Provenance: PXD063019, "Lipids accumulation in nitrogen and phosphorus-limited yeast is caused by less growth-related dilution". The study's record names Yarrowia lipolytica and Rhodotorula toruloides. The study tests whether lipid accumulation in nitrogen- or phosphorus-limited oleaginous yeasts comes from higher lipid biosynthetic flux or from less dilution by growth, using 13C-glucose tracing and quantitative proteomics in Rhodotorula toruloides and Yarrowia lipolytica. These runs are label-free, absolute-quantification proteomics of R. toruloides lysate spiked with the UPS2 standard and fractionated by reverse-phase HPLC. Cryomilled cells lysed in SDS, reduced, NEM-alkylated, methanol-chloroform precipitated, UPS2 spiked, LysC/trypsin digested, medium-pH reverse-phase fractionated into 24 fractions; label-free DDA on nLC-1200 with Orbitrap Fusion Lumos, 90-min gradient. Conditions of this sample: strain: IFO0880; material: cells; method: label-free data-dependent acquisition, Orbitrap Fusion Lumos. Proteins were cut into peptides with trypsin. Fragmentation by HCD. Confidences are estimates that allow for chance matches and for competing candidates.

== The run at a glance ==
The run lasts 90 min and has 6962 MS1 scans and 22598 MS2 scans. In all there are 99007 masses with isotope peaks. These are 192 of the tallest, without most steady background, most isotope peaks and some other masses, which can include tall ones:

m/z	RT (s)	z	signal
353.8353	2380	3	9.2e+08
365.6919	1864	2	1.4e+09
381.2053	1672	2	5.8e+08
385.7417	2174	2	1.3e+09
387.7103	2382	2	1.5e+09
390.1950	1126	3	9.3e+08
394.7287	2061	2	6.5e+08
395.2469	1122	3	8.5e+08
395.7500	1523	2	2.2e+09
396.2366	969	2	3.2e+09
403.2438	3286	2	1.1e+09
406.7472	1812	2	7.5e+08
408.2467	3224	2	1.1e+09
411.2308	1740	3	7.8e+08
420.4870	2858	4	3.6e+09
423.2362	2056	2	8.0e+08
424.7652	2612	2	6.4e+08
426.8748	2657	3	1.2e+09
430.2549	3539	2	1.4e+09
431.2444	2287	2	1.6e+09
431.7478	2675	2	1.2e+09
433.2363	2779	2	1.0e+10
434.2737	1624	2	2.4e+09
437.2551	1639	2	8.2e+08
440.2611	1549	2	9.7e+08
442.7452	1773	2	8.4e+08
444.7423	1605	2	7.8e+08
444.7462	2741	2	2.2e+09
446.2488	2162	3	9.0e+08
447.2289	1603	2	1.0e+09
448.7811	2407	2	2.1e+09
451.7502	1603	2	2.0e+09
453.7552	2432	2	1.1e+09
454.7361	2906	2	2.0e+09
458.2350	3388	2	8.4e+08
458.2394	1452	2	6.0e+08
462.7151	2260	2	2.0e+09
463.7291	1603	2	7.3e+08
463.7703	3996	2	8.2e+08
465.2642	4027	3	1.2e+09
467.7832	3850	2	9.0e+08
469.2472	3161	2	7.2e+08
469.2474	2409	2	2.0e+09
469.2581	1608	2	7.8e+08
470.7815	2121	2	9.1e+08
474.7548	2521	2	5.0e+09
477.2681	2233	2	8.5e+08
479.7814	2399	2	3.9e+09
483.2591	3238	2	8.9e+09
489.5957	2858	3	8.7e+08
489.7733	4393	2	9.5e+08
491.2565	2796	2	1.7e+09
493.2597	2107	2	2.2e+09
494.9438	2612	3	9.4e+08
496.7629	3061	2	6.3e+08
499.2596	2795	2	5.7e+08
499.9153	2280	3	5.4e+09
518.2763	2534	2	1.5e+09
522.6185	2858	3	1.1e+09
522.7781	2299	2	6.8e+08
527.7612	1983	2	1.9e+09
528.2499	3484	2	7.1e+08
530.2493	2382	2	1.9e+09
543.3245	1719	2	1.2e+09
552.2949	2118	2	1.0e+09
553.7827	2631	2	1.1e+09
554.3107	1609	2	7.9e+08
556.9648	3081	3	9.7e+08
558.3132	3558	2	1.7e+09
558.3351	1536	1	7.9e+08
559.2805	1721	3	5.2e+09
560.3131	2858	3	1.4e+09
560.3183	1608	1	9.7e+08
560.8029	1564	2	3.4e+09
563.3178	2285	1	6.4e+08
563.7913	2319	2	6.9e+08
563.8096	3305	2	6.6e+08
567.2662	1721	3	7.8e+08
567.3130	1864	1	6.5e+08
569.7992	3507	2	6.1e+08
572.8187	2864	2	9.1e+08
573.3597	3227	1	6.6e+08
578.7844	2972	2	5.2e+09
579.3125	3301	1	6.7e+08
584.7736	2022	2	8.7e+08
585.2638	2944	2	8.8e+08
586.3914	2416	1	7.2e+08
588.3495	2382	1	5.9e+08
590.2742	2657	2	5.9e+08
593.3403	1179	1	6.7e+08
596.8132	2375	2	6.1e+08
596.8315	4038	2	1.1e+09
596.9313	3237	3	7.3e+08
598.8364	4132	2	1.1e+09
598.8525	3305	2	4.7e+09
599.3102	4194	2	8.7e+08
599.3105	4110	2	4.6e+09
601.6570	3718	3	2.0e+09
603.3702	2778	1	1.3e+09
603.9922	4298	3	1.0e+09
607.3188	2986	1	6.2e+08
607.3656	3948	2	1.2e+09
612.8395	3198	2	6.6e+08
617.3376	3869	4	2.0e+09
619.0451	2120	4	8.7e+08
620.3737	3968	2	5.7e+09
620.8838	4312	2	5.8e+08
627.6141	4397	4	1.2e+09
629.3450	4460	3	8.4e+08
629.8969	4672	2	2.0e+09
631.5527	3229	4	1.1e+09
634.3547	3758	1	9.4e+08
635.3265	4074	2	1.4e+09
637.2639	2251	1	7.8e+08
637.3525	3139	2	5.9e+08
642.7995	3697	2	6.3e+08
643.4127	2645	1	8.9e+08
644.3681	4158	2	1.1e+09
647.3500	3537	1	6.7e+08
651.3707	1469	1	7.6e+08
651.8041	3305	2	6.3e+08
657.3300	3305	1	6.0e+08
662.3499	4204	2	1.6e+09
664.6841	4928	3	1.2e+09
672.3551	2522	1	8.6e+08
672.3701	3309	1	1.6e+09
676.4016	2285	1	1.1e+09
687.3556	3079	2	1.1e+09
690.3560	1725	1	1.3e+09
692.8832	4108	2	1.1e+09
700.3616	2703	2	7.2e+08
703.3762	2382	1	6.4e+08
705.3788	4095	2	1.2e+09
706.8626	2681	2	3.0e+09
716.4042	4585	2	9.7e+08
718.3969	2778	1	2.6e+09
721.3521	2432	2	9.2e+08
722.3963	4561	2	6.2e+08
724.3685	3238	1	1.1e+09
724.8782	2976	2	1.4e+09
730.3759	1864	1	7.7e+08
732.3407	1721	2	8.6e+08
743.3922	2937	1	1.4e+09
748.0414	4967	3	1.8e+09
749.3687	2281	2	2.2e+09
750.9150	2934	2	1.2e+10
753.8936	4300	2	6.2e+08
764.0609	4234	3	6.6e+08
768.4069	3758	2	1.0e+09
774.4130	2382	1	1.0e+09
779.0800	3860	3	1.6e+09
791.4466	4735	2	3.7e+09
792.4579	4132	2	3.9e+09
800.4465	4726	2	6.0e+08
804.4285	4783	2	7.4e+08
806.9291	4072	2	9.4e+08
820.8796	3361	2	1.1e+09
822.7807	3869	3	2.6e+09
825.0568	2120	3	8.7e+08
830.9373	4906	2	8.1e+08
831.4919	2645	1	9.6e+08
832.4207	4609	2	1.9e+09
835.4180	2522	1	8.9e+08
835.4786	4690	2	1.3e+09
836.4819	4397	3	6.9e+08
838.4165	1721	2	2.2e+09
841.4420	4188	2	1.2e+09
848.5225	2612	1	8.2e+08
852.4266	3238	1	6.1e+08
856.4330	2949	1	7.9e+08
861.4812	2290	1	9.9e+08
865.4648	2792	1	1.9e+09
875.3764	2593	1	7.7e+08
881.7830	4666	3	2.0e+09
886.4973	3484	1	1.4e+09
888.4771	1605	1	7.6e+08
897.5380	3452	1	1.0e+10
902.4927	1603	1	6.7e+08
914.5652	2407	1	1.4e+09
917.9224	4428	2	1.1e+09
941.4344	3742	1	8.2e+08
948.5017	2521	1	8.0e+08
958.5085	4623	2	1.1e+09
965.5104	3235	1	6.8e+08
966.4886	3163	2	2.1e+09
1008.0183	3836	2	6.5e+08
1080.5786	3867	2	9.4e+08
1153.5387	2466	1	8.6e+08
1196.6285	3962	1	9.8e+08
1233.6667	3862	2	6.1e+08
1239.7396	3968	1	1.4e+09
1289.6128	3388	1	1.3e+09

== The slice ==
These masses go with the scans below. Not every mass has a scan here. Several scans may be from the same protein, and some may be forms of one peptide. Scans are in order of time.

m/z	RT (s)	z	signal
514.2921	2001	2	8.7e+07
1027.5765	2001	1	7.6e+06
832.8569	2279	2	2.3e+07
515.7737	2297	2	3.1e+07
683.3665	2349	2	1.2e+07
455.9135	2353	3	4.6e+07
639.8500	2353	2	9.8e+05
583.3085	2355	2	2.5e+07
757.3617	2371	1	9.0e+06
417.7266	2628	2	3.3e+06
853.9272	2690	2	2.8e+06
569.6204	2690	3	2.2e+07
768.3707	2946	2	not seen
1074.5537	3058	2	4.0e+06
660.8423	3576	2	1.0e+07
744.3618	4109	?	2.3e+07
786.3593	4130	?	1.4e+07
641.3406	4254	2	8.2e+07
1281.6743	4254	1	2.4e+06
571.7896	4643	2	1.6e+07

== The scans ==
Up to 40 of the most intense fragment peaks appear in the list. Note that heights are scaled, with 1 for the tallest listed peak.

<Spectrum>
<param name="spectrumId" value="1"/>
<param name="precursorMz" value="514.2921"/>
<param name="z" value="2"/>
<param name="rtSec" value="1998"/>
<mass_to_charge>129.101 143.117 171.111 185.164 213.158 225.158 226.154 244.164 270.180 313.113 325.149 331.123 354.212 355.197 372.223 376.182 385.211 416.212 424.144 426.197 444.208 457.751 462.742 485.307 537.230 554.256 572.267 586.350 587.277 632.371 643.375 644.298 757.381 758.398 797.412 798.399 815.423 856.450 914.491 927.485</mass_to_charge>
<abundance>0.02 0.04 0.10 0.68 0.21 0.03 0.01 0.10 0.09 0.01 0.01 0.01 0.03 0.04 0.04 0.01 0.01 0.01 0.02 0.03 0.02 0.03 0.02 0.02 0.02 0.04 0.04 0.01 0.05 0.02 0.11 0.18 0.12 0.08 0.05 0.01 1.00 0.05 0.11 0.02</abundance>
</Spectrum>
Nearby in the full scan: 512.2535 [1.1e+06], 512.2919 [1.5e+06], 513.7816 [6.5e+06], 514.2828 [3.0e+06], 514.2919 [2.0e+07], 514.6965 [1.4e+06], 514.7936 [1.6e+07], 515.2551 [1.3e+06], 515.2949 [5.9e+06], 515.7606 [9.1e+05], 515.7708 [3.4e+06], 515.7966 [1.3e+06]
Assignments:
- 244.164: y(2)
- 372.223: y(3)
- 485.307: y(4)
- 586.350: y(5)
- 643.375: y(6)
- 758.398: y(7)
- 815.423: y(8)
- 914.491: y(9)
- 457.751: y(9)^2+
- 213.158: b(2)
- 270.180: b(3)
- 385.211: b(4)
- 129.101: y(1)-18
- 226.154: y(2)-18
- 354.212: y(3)-18
- 355.197: y(3)-17
- 797.412: y(8)-18
- 798.399: y(8)-17
- 185.164: a(2)
- 331.123: internal-GDGT
Ranking: {"LVGDGTIQPK": 0.99}
Protein: ATP-citrate synthase (FGENESH: predicted gene_11.31, A0A0K3CJ29)

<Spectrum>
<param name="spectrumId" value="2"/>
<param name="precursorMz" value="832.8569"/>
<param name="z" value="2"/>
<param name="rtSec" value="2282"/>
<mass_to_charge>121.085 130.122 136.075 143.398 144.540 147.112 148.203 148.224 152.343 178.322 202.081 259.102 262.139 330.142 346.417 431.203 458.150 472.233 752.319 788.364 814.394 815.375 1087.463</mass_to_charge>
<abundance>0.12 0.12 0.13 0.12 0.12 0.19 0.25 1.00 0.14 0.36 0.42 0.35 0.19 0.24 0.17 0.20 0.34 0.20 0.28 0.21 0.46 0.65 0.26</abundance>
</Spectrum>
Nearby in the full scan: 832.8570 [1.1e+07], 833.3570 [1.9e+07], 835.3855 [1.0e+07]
Assignments:
- 147.112: y(1)
- 1087.463: y(9)
- 202.081: b(2)
- 259.102: b(3)
- 330.142: b(4)
- 136.075: Imm-Y
Ranking: {"NSGAFTTEEAAEYM[Oxidation]K": 0.90}
Protein: ATP-citrate synthase (FGENESH: predicted gene_11.31, A0A0K3CJ29)

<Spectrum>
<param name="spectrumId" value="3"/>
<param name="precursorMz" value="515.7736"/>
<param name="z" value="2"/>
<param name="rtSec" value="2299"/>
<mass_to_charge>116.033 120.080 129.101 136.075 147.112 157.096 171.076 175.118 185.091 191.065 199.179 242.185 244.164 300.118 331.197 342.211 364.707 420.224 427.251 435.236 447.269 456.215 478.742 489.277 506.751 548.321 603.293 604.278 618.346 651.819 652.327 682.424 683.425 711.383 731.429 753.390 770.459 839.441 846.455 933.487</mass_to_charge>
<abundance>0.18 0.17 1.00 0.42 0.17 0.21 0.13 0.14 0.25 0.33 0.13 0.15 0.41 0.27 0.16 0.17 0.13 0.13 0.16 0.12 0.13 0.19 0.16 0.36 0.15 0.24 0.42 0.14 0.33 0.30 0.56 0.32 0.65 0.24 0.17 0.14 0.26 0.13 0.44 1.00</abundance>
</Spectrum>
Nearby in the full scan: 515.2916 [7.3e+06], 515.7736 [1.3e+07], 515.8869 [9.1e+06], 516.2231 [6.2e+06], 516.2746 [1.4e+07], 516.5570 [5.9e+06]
Assignments:
- 147.112: y(1)
- 244.164: y(2)
- 331.197: y(3)
- 618.346: y(6)
- 731.429: y(7)
- 846.455: y(8)
- 933.487: y(9)
- 185.091: b(2)
- 300.118: b(3)
- 129.101: y(1)-18
- 427.251: y(4)-17
- 157.096: a(2)
Ranking: {"PSDLSSLSPK": 0.99}
Protein: BY PROTMAP: gi|472586791|gb|EMS24310.1| RNA polymerase II transcription factor b subunit 1 [Rhodosporidium toruloides NP11] (FGENESH: predicted gene_3.475, A0A0K3CB93)

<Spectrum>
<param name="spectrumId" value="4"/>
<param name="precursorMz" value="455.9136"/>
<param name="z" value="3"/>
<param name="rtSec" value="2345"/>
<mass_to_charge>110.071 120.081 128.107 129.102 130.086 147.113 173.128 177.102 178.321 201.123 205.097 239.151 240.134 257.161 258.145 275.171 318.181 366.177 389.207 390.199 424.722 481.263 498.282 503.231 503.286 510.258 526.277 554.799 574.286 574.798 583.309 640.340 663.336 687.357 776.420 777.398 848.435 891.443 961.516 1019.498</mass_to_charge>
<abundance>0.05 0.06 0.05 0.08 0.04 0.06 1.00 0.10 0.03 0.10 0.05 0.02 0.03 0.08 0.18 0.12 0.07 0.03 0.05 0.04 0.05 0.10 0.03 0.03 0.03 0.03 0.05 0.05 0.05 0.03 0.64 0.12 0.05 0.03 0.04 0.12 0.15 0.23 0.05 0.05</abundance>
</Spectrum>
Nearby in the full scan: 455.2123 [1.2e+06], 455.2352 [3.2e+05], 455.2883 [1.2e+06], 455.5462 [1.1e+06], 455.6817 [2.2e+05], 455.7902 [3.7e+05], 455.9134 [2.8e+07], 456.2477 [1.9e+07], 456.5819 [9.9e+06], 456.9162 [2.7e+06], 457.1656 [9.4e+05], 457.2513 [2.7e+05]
Assignments:
- 147.113: y(1)
- 275.171: y(2)
- 390.199: y(3)
- 503.286: y(4)
- 640.340: y(5)
- 777.398: y(6)
- 389.207: y(6)^2+
- 848.435: y(7)
- 424.722: y(7)^2+
- 961.516: y(8)
- 481.263: y(8)^2+
- 554.799: y(9)^2+
- 583.309: y(10)^2+
- 201.123: b(2)
- 258.145: b(3)
- 129.102: y(1)-18
- 130.086: y(1)-17
- 257.161: y(2)-18
- 574.798: y(10)-17^2+
- 240.134: b(3)-18
- 173.128: a(2)
- 177.102: internal-GF-28
- 205.097: internal-GF
- 318.181: internal-IGF
- 366.177: internal-HLD
- 110.071: Imm-H
- 120.081: Imm-F
Ranking: {"SIGFIAHHLDQK": 0.99}
Protein: ATP-citrate synthase (FGENESH: predicted gene_11.31, A0A0K3CJ29)

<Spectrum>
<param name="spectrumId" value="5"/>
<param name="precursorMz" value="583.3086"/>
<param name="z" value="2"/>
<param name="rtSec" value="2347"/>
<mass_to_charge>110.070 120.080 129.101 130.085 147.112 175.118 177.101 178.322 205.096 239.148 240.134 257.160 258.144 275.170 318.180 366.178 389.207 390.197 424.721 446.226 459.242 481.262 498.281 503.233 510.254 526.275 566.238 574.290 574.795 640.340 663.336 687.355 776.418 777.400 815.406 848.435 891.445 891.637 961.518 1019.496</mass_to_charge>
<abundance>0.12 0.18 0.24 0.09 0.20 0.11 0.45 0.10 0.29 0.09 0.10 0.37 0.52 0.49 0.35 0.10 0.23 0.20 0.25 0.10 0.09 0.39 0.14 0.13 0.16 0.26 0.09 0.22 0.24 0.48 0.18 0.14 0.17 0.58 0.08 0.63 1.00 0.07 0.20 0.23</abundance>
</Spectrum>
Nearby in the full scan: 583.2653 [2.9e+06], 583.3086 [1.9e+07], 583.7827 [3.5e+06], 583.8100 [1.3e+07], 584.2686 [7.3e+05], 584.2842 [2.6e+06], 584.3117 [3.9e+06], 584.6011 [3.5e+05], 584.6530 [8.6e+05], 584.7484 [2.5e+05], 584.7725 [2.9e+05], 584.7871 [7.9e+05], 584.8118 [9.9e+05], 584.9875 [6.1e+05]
Against scan 4, this peptide measures about 200.12 Da lighter. Shared peaks include scan 4's y(3), y(5), y(6), y(6)^2+, y(7), y(7)^2+, y(8) and y(8)^2+.
Assignments:
- 147.112: y(1)
- 275.170: y(2)
- 390.197: y(3)
- 640.340: y(5)
- 777.400: y(6)
- 389.207: y(6)^2+
- 848.435: y(7)
- 424.721: y(7)^2+
- 961.518: y(8)
- 481.262: y(8)^2+
- 205.096: b(2)
- 318.180: b(3)
- 526.275: b(5)
- 663.336: b(6)
- 776.418: b(7)
- 891.445: b(8)
- 446.226: b(8)^2+
- 1019.496: b(9)
- 510.254: b(9)^2+
- 129.101: y(1)-18
- 130.085: y(1)-17
- 257.160: y(2)-18
- 258.144: y(2)-17
- 177.101: a(2)
- 498.281: a(5)
- 574.795: prec-17^2+
- 366.178: internal-HLD
- 459.242: internal-IAHH
- 503.233: internal-HHLD
- 110.070: Imm-H
- 120.080: Imm-F
Ranking: {"GFIAHHLDQK": 0.99}
Protein: ATP-citrate synthase (FGENESH: predicted gene_11.31, A0A0K3CJ29)

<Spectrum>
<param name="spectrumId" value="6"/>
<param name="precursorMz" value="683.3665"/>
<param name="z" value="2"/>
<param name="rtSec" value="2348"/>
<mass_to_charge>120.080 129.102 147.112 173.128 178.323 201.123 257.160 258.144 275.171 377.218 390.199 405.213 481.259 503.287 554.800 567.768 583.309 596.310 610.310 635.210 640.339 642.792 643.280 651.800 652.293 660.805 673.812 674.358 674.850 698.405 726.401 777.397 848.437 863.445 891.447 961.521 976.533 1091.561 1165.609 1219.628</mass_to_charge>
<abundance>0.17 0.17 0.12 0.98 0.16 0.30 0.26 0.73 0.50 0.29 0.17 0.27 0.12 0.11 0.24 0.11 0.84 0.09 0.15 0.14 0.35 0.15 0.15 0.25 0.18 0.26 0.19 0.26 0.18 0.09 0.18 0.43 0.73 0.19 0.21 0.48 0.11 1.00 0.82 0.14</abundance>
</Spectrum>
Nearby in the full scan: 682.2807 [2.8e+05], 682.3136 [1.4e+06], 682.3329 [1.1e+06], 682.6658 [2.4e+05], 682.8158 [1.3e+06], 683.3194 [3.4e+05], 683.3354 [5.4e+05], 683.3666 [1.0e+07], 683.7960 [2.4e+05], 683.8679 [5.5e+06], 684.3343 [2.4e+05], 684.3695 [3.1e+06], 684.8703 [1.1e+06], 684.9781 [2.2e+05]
The same neutral mass as scan 4, at another charge and at about the same time. The peaks in common include that scan's y(4), y(5), y(6), y(7), y(8), y(8)^2+, y(9)^2+ and y(10)^2+.
Assignments:
- 147.112: y(1)
- 275.171: y(2)
- 390.199: y(3)
- 503.287: y(4)
- 640.339: y(5)
- 777.397: y(6)
- 848.437: y(7)
- 961.521: y(8)
- 481.259: y(8)^2+
- 554.800: y(9)^2+
- 1165.609: y(10)
- 583.309: y(10)^2+
- 201.123: b(2)
- 258.144: b(3)
- 405.213: b(4)
- 726.401: b(7)
- 863.445: b(8)
- 976.533: b(9)
- 1091.561: b(10)
- 1219.628: b(11)
- 610.310: b(11)^2+
- 129.102: y(1)-18
- 257.160: y(2)-18
- 173.128: a(2)
- 377.218: a(4)
- 674.358: prec-18^2+
- 674.850: prec-17^2+
- 120.080: Imm-F
Ranking: {"SIGFIAHHLDQK": 0.99}
Protein: ATP-citrate synthase (FGENESH: predicted gene_11.31, A0A0K3CJ29)

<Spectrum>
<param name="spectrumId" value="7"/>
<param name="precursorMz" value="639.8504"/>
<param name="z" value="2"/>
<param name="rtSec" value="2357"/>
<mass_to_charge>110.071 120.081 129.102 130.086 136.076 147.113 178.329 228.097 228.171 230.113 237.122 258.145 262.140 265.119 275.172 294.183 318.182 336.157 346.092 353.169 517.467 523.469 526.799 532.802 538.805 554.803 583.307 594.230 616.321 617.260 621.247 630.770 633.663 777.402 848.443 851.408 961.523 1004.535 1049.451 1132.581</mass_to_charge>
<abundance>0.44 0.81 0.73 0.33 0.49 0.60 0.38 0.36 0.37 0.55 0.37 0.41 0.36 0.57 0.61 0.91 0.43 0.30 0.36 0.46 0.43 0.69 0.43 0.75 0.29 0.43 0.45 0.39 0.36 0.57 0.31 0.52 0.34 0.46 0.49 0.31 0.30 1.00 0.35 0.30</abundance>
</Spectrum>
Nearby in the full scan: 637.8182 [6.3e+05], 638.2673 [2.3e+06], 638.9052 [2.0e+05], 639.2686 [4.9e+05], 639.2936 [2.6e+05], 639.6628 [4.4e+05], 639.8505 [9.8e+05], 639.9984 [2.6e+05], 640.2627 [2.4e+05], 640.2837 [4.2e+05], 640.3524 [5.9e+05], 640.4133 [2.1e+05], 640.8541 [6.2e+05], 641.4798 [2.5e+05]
Against scan 6, this peptide measures about 87.03 Da lighter. The peaks in common include that scan's y(1), y(2), y(6), y(7), y(8), y(9)^2+ and y(10)^2+. Moved by the same mass: scan 6's b(4) to 318.182 (b(3) here), b(10) to 1004.535 (b(9) here), b(11) to 1132.581 (b(10) here).
Assignments:
- 147.113: y(1)
- 275.172: y(2)
- 777.402: y(6)
- 848.443: y(7)
- 961.523: y(8)
- 554.803: y(9)^2+
- 583.307: y(10)^2+
- 318.182: b(3)
- 1004.535: b(9)
- 1132.581: b(10)
- 129.102: y(1)-18
- 130.086: y(1)-17
- 258.145: y(2)-17
- 110.071: Imm-H
- 120.081: Imm-F
Ranking: {"IGFIAHHLDQK": 0.99}
Protein: ATP-citrate synthase (FGENESH: predicted gene_11.31, A0A0K3CJ29)

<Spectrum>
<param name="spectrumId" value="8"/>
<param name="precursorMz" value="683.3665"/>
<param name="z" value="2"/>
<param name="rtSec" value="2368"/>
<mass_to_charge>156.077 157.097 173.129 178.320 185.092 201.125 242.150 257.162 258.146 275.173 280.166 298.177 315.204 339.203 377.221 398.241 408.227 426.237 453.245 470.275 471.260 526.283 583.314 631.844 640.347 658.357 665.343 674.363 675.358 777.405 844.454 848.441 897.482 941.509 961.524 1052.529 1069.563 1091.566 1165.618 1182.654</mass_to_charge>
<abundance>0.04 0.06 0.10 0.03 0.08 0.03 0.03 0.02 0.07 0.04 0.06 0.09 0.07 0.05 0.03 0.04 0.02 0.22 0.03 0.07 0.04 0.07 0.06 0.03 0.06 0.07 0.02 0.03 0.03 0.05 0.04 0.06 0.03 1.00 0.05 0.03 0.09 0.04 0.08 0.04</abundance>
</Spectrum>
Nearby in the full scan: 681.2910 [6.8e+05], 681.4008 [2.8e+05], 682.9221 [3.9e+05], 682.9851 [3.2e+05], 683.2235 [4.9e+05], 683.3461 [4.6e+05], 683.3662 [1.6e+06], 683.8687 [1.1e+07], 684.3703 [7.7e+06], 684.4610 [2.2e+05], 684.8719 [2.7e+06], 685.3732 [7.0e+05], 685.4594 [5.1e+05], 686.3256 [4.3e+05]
Same precursor as scan 6 and at about the same time. The peaks in common include that scan's b(10), y(2), y(5), y(6), y(7), y(8), y(10) and y(10)^2+.
Assignments:
- 275.173: y(2)
- 640.347: y(5)
- 777.405: y(6)
- 848.441: y(7)
- 961.524: y(8)
- 1165.618: y(10)
- 583.314: y(10)^2+
- 201.125: b(2)
- 258.146: b(3)
- 1091.566: b(10)
- 257.162: y(2)-18
- 173.129: a(2)
- 674.363: prec-18^2+
Ranking: {"SIGFIAHHLDQK": 0.99}
Protein: ATP-citrate synthase (FGENESH: predicted gene_11.31, A0A0K3CJ29)

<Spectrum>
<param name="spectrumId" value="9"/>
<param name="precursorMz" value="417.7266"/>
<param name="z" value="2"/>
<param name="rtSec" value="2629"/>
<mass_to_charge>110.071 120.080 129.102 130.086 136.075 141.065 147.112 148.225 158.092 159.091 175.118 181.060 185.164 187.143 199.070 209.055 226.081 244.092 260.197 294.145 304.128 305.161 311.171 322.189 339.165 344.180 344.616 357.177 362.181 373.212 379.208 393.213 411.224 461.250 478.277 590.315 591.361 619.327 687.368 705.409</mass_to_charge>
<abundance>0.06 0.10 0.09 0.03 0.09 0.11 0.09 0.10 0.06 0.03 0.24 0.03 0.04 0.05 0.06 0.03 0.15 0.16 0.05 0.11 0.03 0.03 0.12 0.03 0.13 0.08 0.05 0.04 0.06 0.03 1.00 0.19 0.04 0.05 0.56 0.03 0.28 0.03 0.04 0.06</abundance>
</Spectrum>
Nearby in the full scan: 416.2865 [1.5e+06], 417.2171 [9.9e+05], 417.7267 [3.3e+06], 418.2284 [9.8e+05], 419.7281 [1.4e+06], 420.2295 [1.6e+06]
Assignments:
- 175.118: y(1)
- 322.189: y(2)
- 379.208: y(3)
- 478.277: y(4)
- 591.361: y(5)
- 705.409: y(6)
- 244.092: b(2)
- 357.177: b(3)
- 158.092: y(1)-17
- 305.161: y(2)-17
- 362.181: y(3)-17
- 461.250: y(4)-17
- 226.081: b(2)-18
- 339.165: b(3)-18
- 120.080: Imm-F
Ranking: {"ENLVGFR": 0.95}
Protein: Elongator complex protein 4 (AAT19DRAFT_14280, A0A2T0AB76)

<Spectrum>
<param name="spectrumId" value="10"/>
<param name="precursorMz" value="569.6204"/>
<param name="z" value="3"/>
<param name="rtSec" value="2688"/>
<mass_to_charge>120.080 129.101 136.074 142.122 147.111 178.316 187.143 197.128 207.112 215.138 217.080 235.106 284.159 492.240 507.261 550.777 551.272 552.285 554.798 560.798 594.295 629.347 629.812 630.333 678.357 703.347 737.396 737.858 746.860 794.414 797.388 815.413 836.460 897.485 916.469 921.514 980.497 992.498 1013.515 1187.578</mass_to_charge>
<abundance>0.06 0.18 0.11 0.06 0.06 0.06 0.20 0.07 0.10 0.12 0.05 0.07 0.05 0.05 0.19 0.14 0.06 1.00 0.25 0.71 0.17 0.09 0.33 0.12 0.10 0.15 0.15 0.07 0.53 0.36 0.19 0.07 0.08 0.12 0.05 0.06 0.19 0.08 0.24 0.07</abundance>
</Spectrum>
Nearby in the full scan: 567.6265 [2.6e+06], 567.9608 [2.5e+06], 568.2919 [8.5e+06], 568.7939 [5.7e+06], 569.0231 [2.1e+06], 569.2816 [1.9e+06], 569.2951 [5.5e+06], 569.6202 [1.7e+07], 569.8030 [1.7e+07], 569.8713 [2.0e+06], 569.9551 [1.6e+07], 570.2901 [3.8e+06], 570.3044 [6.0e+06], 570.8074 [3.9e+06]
Assignments:
- 678.357: y(6)
- 815.413: y(7)
- 916.469: y(8)
- 1013.515: y(9)
- 507.261: y(9)^2+
- 550.777: y(10)^2+
- 629.812: y(12)^2+
- 703.347: y(13)^2+
- 746.860: y(14)^2+
- 797.388: y(15)^2+
- 215.138: b(2)
- 1187.578: b(12)
- 594.295: b(12)^2+
- 737.858: y(14)-18^2+
- 197.128: b(2)-18
- 284.159: b(3)-18
- 187.143: a(2)
- 207.112: internal-SF-28
- 235.106: internal-SF
- 120.080: Imm-F
Ranking: {"LTSFASSPTHSATFPR": 0.99}
Protein: Elongator complex protein 4 (AAT19DRAFT_14280, A0A2T0AB76)

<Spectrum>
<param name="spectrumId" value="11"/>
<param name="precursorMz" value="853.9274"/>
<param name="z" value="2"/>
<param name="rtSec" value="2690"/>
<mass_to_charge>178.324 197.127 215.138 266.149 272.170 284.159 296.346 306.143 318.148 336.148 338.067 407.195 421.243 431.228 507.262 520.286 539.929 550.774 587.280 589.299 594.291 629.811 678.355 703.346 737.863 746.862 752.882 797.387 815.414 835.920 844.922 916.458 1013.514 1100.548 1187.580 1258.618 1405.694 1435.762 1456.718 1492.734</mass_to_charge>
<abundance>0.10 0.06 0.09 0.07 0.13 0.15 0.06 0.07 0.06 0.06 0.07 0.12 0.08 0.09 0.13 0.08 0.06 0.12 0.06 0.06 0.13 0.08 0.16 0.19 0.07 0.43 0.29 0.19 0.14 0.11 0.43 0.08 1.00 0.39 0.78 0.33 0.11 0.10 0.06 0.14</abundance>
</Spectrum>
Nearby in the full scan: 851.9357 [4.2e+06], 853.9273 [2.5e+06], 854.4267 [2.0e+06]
The same neutral mass as scan 10, in a different charge state and at about the same time. Recurring here: scan 10's y(8), y(9), y(9)^2+, y(10)^2+, y(12)^2+, y(13)^2+, y(14)^2+ and y(15)^2+.
Assignments:
- 272.170: y(2)
- 678.355: y(6)
- 815.414: y(7)
- 916.458: y(8)
- 1013.514: y(9)
- 507.262: y(9)^2+
- 1100.548: y(10)
- 550.774: y(10)^2+
- 1258.618: y(12)
- 629.811: y(12)^2+
- 1405.694: y(13)
- 703.346: y(13)^2+
- 1492.734: y(14)
- 746.862: y(14)^2+
- 797.387: y(15)^2+
- 215.138: b(2)
- 1187.580: b(12)
- 594.291: b(12)^2+
- 737.863: y(14)-18^2+
- 197.127: b(2)-18
- 284.159: b(3)-18
- 431.228: b(4)-18
- 589.299: b(6)-18
- 844.922: prec-18^2+
- 306.143: internal-SFA
- 407.195: internal-TSFA
Ranking: {"LTSFASSPTHSATFPR": 0.99}
Protein: Elongator complex protein 4 (AAT19DRAFT_14280, A0A2T0AB76)

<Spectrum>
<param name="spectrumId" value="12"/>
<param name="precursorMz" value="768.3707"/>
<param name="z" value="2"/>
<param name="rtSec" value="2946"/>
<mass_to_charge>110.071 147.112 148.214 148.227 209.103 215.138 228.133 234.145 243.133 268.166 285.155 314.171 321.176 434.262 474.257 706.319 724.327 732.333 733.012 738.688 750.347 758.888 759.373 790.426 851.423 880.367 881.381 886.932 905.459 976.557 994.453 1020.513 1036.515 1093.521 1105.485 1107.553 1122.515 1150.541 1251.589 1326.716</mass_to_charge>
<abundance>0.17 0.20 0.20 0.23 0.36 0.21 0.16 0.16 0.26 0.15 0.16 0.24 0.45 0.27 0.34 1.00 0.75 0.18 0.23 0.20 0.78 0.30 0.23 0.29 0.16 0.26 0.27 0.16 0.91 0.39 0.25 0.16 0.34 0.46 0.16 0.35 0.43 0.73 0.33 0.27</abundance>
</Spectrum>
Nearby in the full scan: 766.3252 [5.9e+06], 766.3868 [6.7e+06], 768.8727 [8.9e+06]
Assignments:
- 147.112: y(1)
- 234.145: y(2)
- 321.176: y(3)
- 434.262: y(4)
- 790.426: y(7)
- 905.459: y(8)
- 1093.521: y(10)
- 1150.541: y(11)
- 1251.589: y(12)
- 285.155: b(3)
- 759.373: prec-18^2+
Ranking: {"IGNTGGMN[Deamidated]ENILSSK": 0.95, "IGNTGGMNEN[Deamidated]ILSSK": 0.05}
Same sequence; the site is what is uncertain.
Protein: ATP-citrate synthase (FGENESH: predicted gene_11.31, A0A0K3CJ29)

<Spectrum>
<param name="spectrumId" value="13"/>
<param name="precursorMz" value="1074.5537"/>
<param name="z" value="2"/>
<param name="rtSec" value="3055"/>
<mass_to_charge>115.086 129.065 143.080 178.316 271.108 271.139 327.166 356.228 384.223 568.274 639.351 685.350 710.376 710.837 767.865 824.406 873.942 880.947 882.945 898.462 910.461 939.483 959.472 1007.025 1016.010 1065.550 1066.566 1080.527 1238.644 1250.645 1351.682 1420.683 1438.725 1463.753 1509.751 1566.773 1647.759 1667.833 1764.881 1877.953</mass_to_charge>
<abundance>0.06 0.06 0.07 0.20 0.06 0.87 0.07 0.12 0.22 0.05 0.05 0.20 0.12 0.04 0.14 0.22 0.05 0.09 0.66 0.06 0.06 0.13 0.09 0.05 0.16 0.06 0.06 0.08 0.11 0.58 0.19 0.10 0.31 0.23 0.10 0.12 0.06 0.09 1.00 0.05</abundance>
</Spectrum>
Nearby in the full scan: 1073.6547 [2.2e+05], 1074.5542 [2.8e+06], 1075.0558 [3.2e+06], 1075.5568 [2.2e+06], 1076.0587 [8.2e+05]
Assignments:
- 685.350: y(6)
- 910.461: y(8)
- 1066.566: y(9)
- 1250.645: y(11)
- 1351.682: y(12)
- 1438.725: y(13)
- 1509.751: y(14)
- 1566.773: y(15)
- 1667.833: y(16)
- 1764.881: y(17)
- 882.945: y(17)^2+
- 1877.953: y(18)
- 939.483: y(18)^2+
- 143.080: b(2)
- 271.139: b(3)
- 384.223: b(4)
- 639.351: b(7)
- 710.376: b(8)
- 898.462: b(10)
- 1238.644: b(13)
- 1463.753: b(15)
- 959.472: b(19)^2+
- 1016.010: b(20)^2+
- 873.942: y(17)-18^2+
- 115.086: a(2)
- 356.228: a(4)
- 1065.550: prec-18^2+
- 129.065: internal-GA
- 327.166: internal-PTGA
- 568.274: internal-PQDNI
Ranking: {"AAQLPTGASTPSRPQPQDNIV": 0.99}
Protein: ATP-citrate synthase (FGENESH: predicted gene_11.31, A0A0K3CJ29)

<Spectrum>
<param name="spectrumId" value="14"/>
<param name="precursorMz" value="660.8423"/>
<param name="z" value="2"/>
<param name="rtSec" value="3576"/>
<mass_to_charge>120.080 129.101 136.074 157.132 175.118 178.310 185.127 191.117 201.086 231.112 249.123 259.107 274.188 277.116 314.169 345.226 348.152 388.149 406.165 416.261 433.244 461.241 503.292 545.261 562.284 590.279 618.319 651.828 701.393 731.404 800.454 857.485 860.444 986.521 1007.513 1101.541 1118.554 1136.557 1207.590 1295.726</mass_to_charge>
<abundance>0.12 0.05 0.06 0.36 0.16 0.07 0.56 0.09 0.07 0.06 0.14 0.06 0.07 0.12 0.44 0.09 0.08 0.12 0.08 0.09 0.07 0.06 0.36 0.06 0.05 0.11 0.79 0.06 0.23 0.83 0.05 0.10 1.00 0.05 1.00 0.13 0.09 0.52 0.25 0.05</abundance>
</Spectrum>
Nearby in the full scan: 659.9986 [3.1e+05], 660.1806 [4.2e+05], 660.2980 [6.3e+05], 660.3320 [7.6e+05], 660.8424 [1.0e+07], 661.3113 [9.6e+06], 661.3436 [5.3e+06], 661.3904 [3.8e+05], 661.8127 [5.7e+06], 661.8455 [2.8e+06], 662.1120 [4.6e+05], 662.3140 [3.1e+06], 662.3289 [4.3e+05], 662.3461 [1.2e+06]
Assignments:
- 175.118: y(1)
- 274.188: y(2)
- 345.226: y(3)
- 416.261: y(4)
- 503.292: y(5)
- 618.319: y(6)
- 731.404: y(7)
- 860.444: y(8)
- 1007.513: y(9)
- 1136.557: y(10)
- 1207.590: y(11)
- 185.127: b(2)
- 314.169: b(3)
- 461.241: b(4)
- 590.279: b(5)
- 1118.554: y(10)-18
- 157.132: a(2)
- 433.244: a(4)
- 562.284: a(5)
- 651.828: prec-18^2+
- 201.086: internal-AE
- 249.123: internal-EF-28
- 259.107: internal-EF-18
- 277.116: internal-EF
- 348.152: internal-AEF
- 120.080: Imm-F
Ranking: {"LAEFEIDSAAVR": 0.99}
Protein: BY PROTMAP: gi|472586791|gb|EMS24310.1| RNA polymerase II transcription factor b subunit 1 [Rhodosporidium toruloides NP11] (FGENESH: predicted gene_3.475, A0A0K3CB93)

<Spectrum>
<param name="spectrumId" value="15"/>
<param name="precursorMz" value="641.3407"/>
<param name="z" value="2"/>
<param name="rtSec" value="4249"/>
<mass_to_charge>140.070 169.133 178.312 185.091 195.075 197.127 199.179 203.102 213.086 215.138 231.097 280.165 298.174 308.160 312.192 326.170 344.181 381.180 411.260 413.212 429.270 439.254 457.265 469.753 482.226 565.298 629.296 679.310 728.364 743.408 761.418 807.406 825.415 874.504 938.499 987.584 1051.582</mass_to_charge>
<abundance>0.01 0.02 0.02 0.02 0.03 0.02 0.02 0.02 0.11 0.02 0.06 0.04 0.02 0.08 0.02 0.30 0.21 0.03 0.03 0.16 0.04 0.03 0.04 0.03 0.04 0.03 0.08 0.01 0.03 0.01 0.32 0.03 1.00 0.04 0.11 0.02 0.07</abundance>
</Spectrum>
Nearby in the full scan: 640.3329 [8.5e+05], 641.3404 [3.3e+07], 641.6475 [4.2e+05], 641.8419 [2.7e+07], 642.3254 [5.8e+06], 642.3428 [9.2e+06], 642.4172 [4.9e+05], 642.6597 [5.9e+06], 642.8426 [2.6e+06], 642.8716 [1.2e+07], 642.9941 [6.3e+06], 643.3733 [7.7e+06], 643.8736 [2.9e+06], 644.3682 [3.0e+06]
Assignments:
- 381.180: y(3)
- 482.226: y(4)
- 629.296: y(5)
- 728.364: y(6)
- 825.415: y(7)
- 413.212: y(7)^2+
- 938.499: y(8)
- 469.753: y(8)^2+
- 1051.582: y(9)
- 231.097: b(2)
- 344.181: b(3)
- 457.265: b(4)
- 565.298: y(5)-64
- 761.418: y(7)-64
- 807.406: y(7)-18
- 874.504: y(8)-64
- 987.584: y(9)-64
- 213.086: b(2)-18
- 326.170: b(3)-18
- 439.254: b(4)-18
- 203.102: a(2)
- 429.270: a(4)
- 169.133: internal-PV-28
- 197.127: internal-PV
- 215.138: internal-TL
- 679.310: internal-PVFTSM[Oxidation]
Ranking: {"ETLLPVFTSM[Oxidation]K": 0.99}
Protein: ATP-citrate synthase (FGENESH: predicted gene_11.31, A0A0K3CJ29)

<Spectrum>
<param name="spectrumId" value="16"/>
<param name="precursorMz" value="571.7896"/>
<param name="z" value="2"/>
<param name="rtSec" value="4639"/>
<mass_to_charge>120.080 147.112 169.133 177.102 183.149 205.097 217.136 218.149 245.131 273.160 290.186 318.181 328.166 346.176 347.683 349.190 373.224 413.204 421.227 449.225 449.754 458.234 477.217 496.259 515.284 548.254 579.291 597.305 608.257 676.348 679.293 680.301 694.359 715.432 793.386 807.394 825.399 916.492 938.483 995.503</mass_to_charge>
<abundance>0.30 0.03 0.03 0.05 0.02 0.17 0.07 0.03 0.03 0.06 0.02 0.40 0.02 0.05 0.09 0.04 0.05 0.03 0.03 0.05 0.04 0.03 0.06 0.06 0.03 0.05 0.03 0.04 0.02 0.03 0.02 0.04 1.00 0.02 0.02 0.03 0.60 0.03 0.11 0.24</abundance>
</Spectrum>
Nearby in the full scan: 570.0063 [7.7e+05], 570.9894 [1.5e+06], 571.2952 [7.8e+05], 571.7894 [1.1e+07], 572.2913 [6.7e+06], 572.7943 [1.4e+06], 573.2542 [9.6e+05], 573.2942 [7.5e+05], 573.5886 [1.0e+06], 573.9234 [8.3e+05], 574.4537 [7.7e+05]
Assignments:
- 147.112: y(1)
- 218.149: y(2)
- 349.190: y(3)
- 496.259: y(4)
- 597.305: y(5)
- 694.359: y(6)
- 347.683: y(6)^2+
- 825.399: y(7)
- 413.204: y(7)^2+
- 938.483: y(8)
- 995.503: y(9)
- 205.097: b(2)
- 318.181: b(3)
- 449.225: b(4)
- 579.291: y(5)-18
- 676.348: y(6)-18
- 807.394: y(7)-18
- 177.102: a(2)
- 290.186: a(3)
- 421.227: a(4)
- 217.136: internal-IM-28
- 245.131: internal-IM
- 328.166: internal-PTF-18
- 346.176: internal-PTF
- 477.217: internal-MPTF
- 548.254: internal-PTFMA
- 120.080: Imm-F
Ranking: {"FGIMPTFMAK": 0.99}
Protein: BY PROTMAP: gi|472588501|gb|EMS25973.1| glutamine synthetase [Rhodosporidium toruloides NP11] gi|647396293|emb|CDR38329.1| RHTO0S03e08306g1_1 [Rhodosporidium toruloides] (FGENESH: predicted gene_1.524, A0A0K3C755)

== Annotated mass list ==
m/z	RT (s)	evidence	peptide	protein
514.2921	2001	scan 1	LVGDGTIQPK	ATP-citrate synthase (A0A0K3CJ29)
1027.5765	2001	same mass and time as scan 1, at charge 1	LVGDGTIQPK	ATP-citrate synthase (A0A0K3CJ29)
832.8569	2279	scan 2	NSGAFTTEEAAEYM[Oxidation]K	ATP-citrate synthase (A0A0K3CJ29)
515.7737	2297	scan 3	PSDLSSLSPK	BY PROTMAP: gi|472586791|gb|EMS24310.1| RNA polymerase II transcription factor b subunit 1 [Rhodosporidium toruloides NP11] (A0A0K3CB93)
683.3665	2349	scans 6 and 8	SIGFIAHHLDQK	ATP-citrate synthase (A0A0K3CJ29)
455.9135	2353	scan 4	SIGFIAHHLDQK	ATP-citrate synthase (A0A0K3CJ29)
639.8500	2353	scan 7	IGFIAHHLDQK	ATP-citrate synthase (A0A0K3CJ29)
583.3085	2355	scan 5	GFIAHHLDQK	ATP-citrate synthase (A0A0K3CJ29)
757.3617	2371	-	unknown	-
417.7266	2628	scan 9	ENLVGFR	Elongator complex protein 4 (A0A2T0AB76)
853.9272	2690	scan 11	LTSFASSPTHSATFPR	Elongator complex protein 4 (A0A2T0AB76)
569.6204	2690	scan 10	LTSFASSPTHSATFPR	Elongator complex protein 4 (A0A2T0AB76)
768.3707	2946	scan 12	IGNTGGMN[Deamidated]ENILSSK (site uncertain)	ATP-citrate synthase (A0A0K3CJ29)
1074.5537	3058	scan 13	AAQLPTGASTPSRPQPQDNIV	ATP-citrate synthase (A0A0K3CJ29)
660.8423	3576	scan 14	LAEFEIDSAAVR	BY PROTMAP: gi|472586791|gb|EMS24310.1| RNA polymerase II transcription factor b subunit 1 [Rhodosporidium toruloides NP11] (A0A0K3CB93)
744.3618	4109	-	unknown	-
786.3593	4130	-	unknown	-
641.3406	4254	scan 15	ETLLPVFTSM[Oxidation]K	ATP-citrate synthase (A0A0K3CJ29)
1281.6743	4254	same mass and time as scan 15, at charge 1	ETLLPVFTSM[Oxidation]K	ATP-citrate synthase (A0A0K3CJ29)
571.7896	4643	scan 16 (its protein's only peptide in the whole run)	FGIMPTFMAK	BY PROTMAP: gi|472588501|gb|EMS25973.1| glutamine synthetase [Rhodosporidium toruloides NP11] gi|647396293|emb|CDR38329.1| RHTO0S03e08306g1_1 [Rhodosporidium toruloides] (A0A0K3C755) (rests on one peptide)

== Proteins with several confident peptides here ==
- Scans 1, 2, 4, 5, 6, 7, 8, 12, 13 and 15: 8 peptides of ATP-citrate synthase (FGENESH: predicted gene_11.31, A0A0K3CJ29). These scans cover residues 504-524, 597-607, 686-700, 854-863, 1089-1103 and 1116-1127 of its 1157 residues.
- Scans 3 and 14: 2 peptides of BY PROTMAP: gi|472586791|gb|EMS24310.1| RNA polymerase II transcription factor b subunit 1 [Rhodosporidium toruloides NP11] (FGENESH: predicted gene_3.475, A0A0K3CB93). These scans cover residues 472-483 and 540-549 of its 633 residues.
- Scans 9, 10 and 11: 2 peptides of Elongator complex protein 4 (AAT19DRAFT_14280, A0A2T0AB76). These scans cover residues 302-317 and 356-362 of its 500 residues.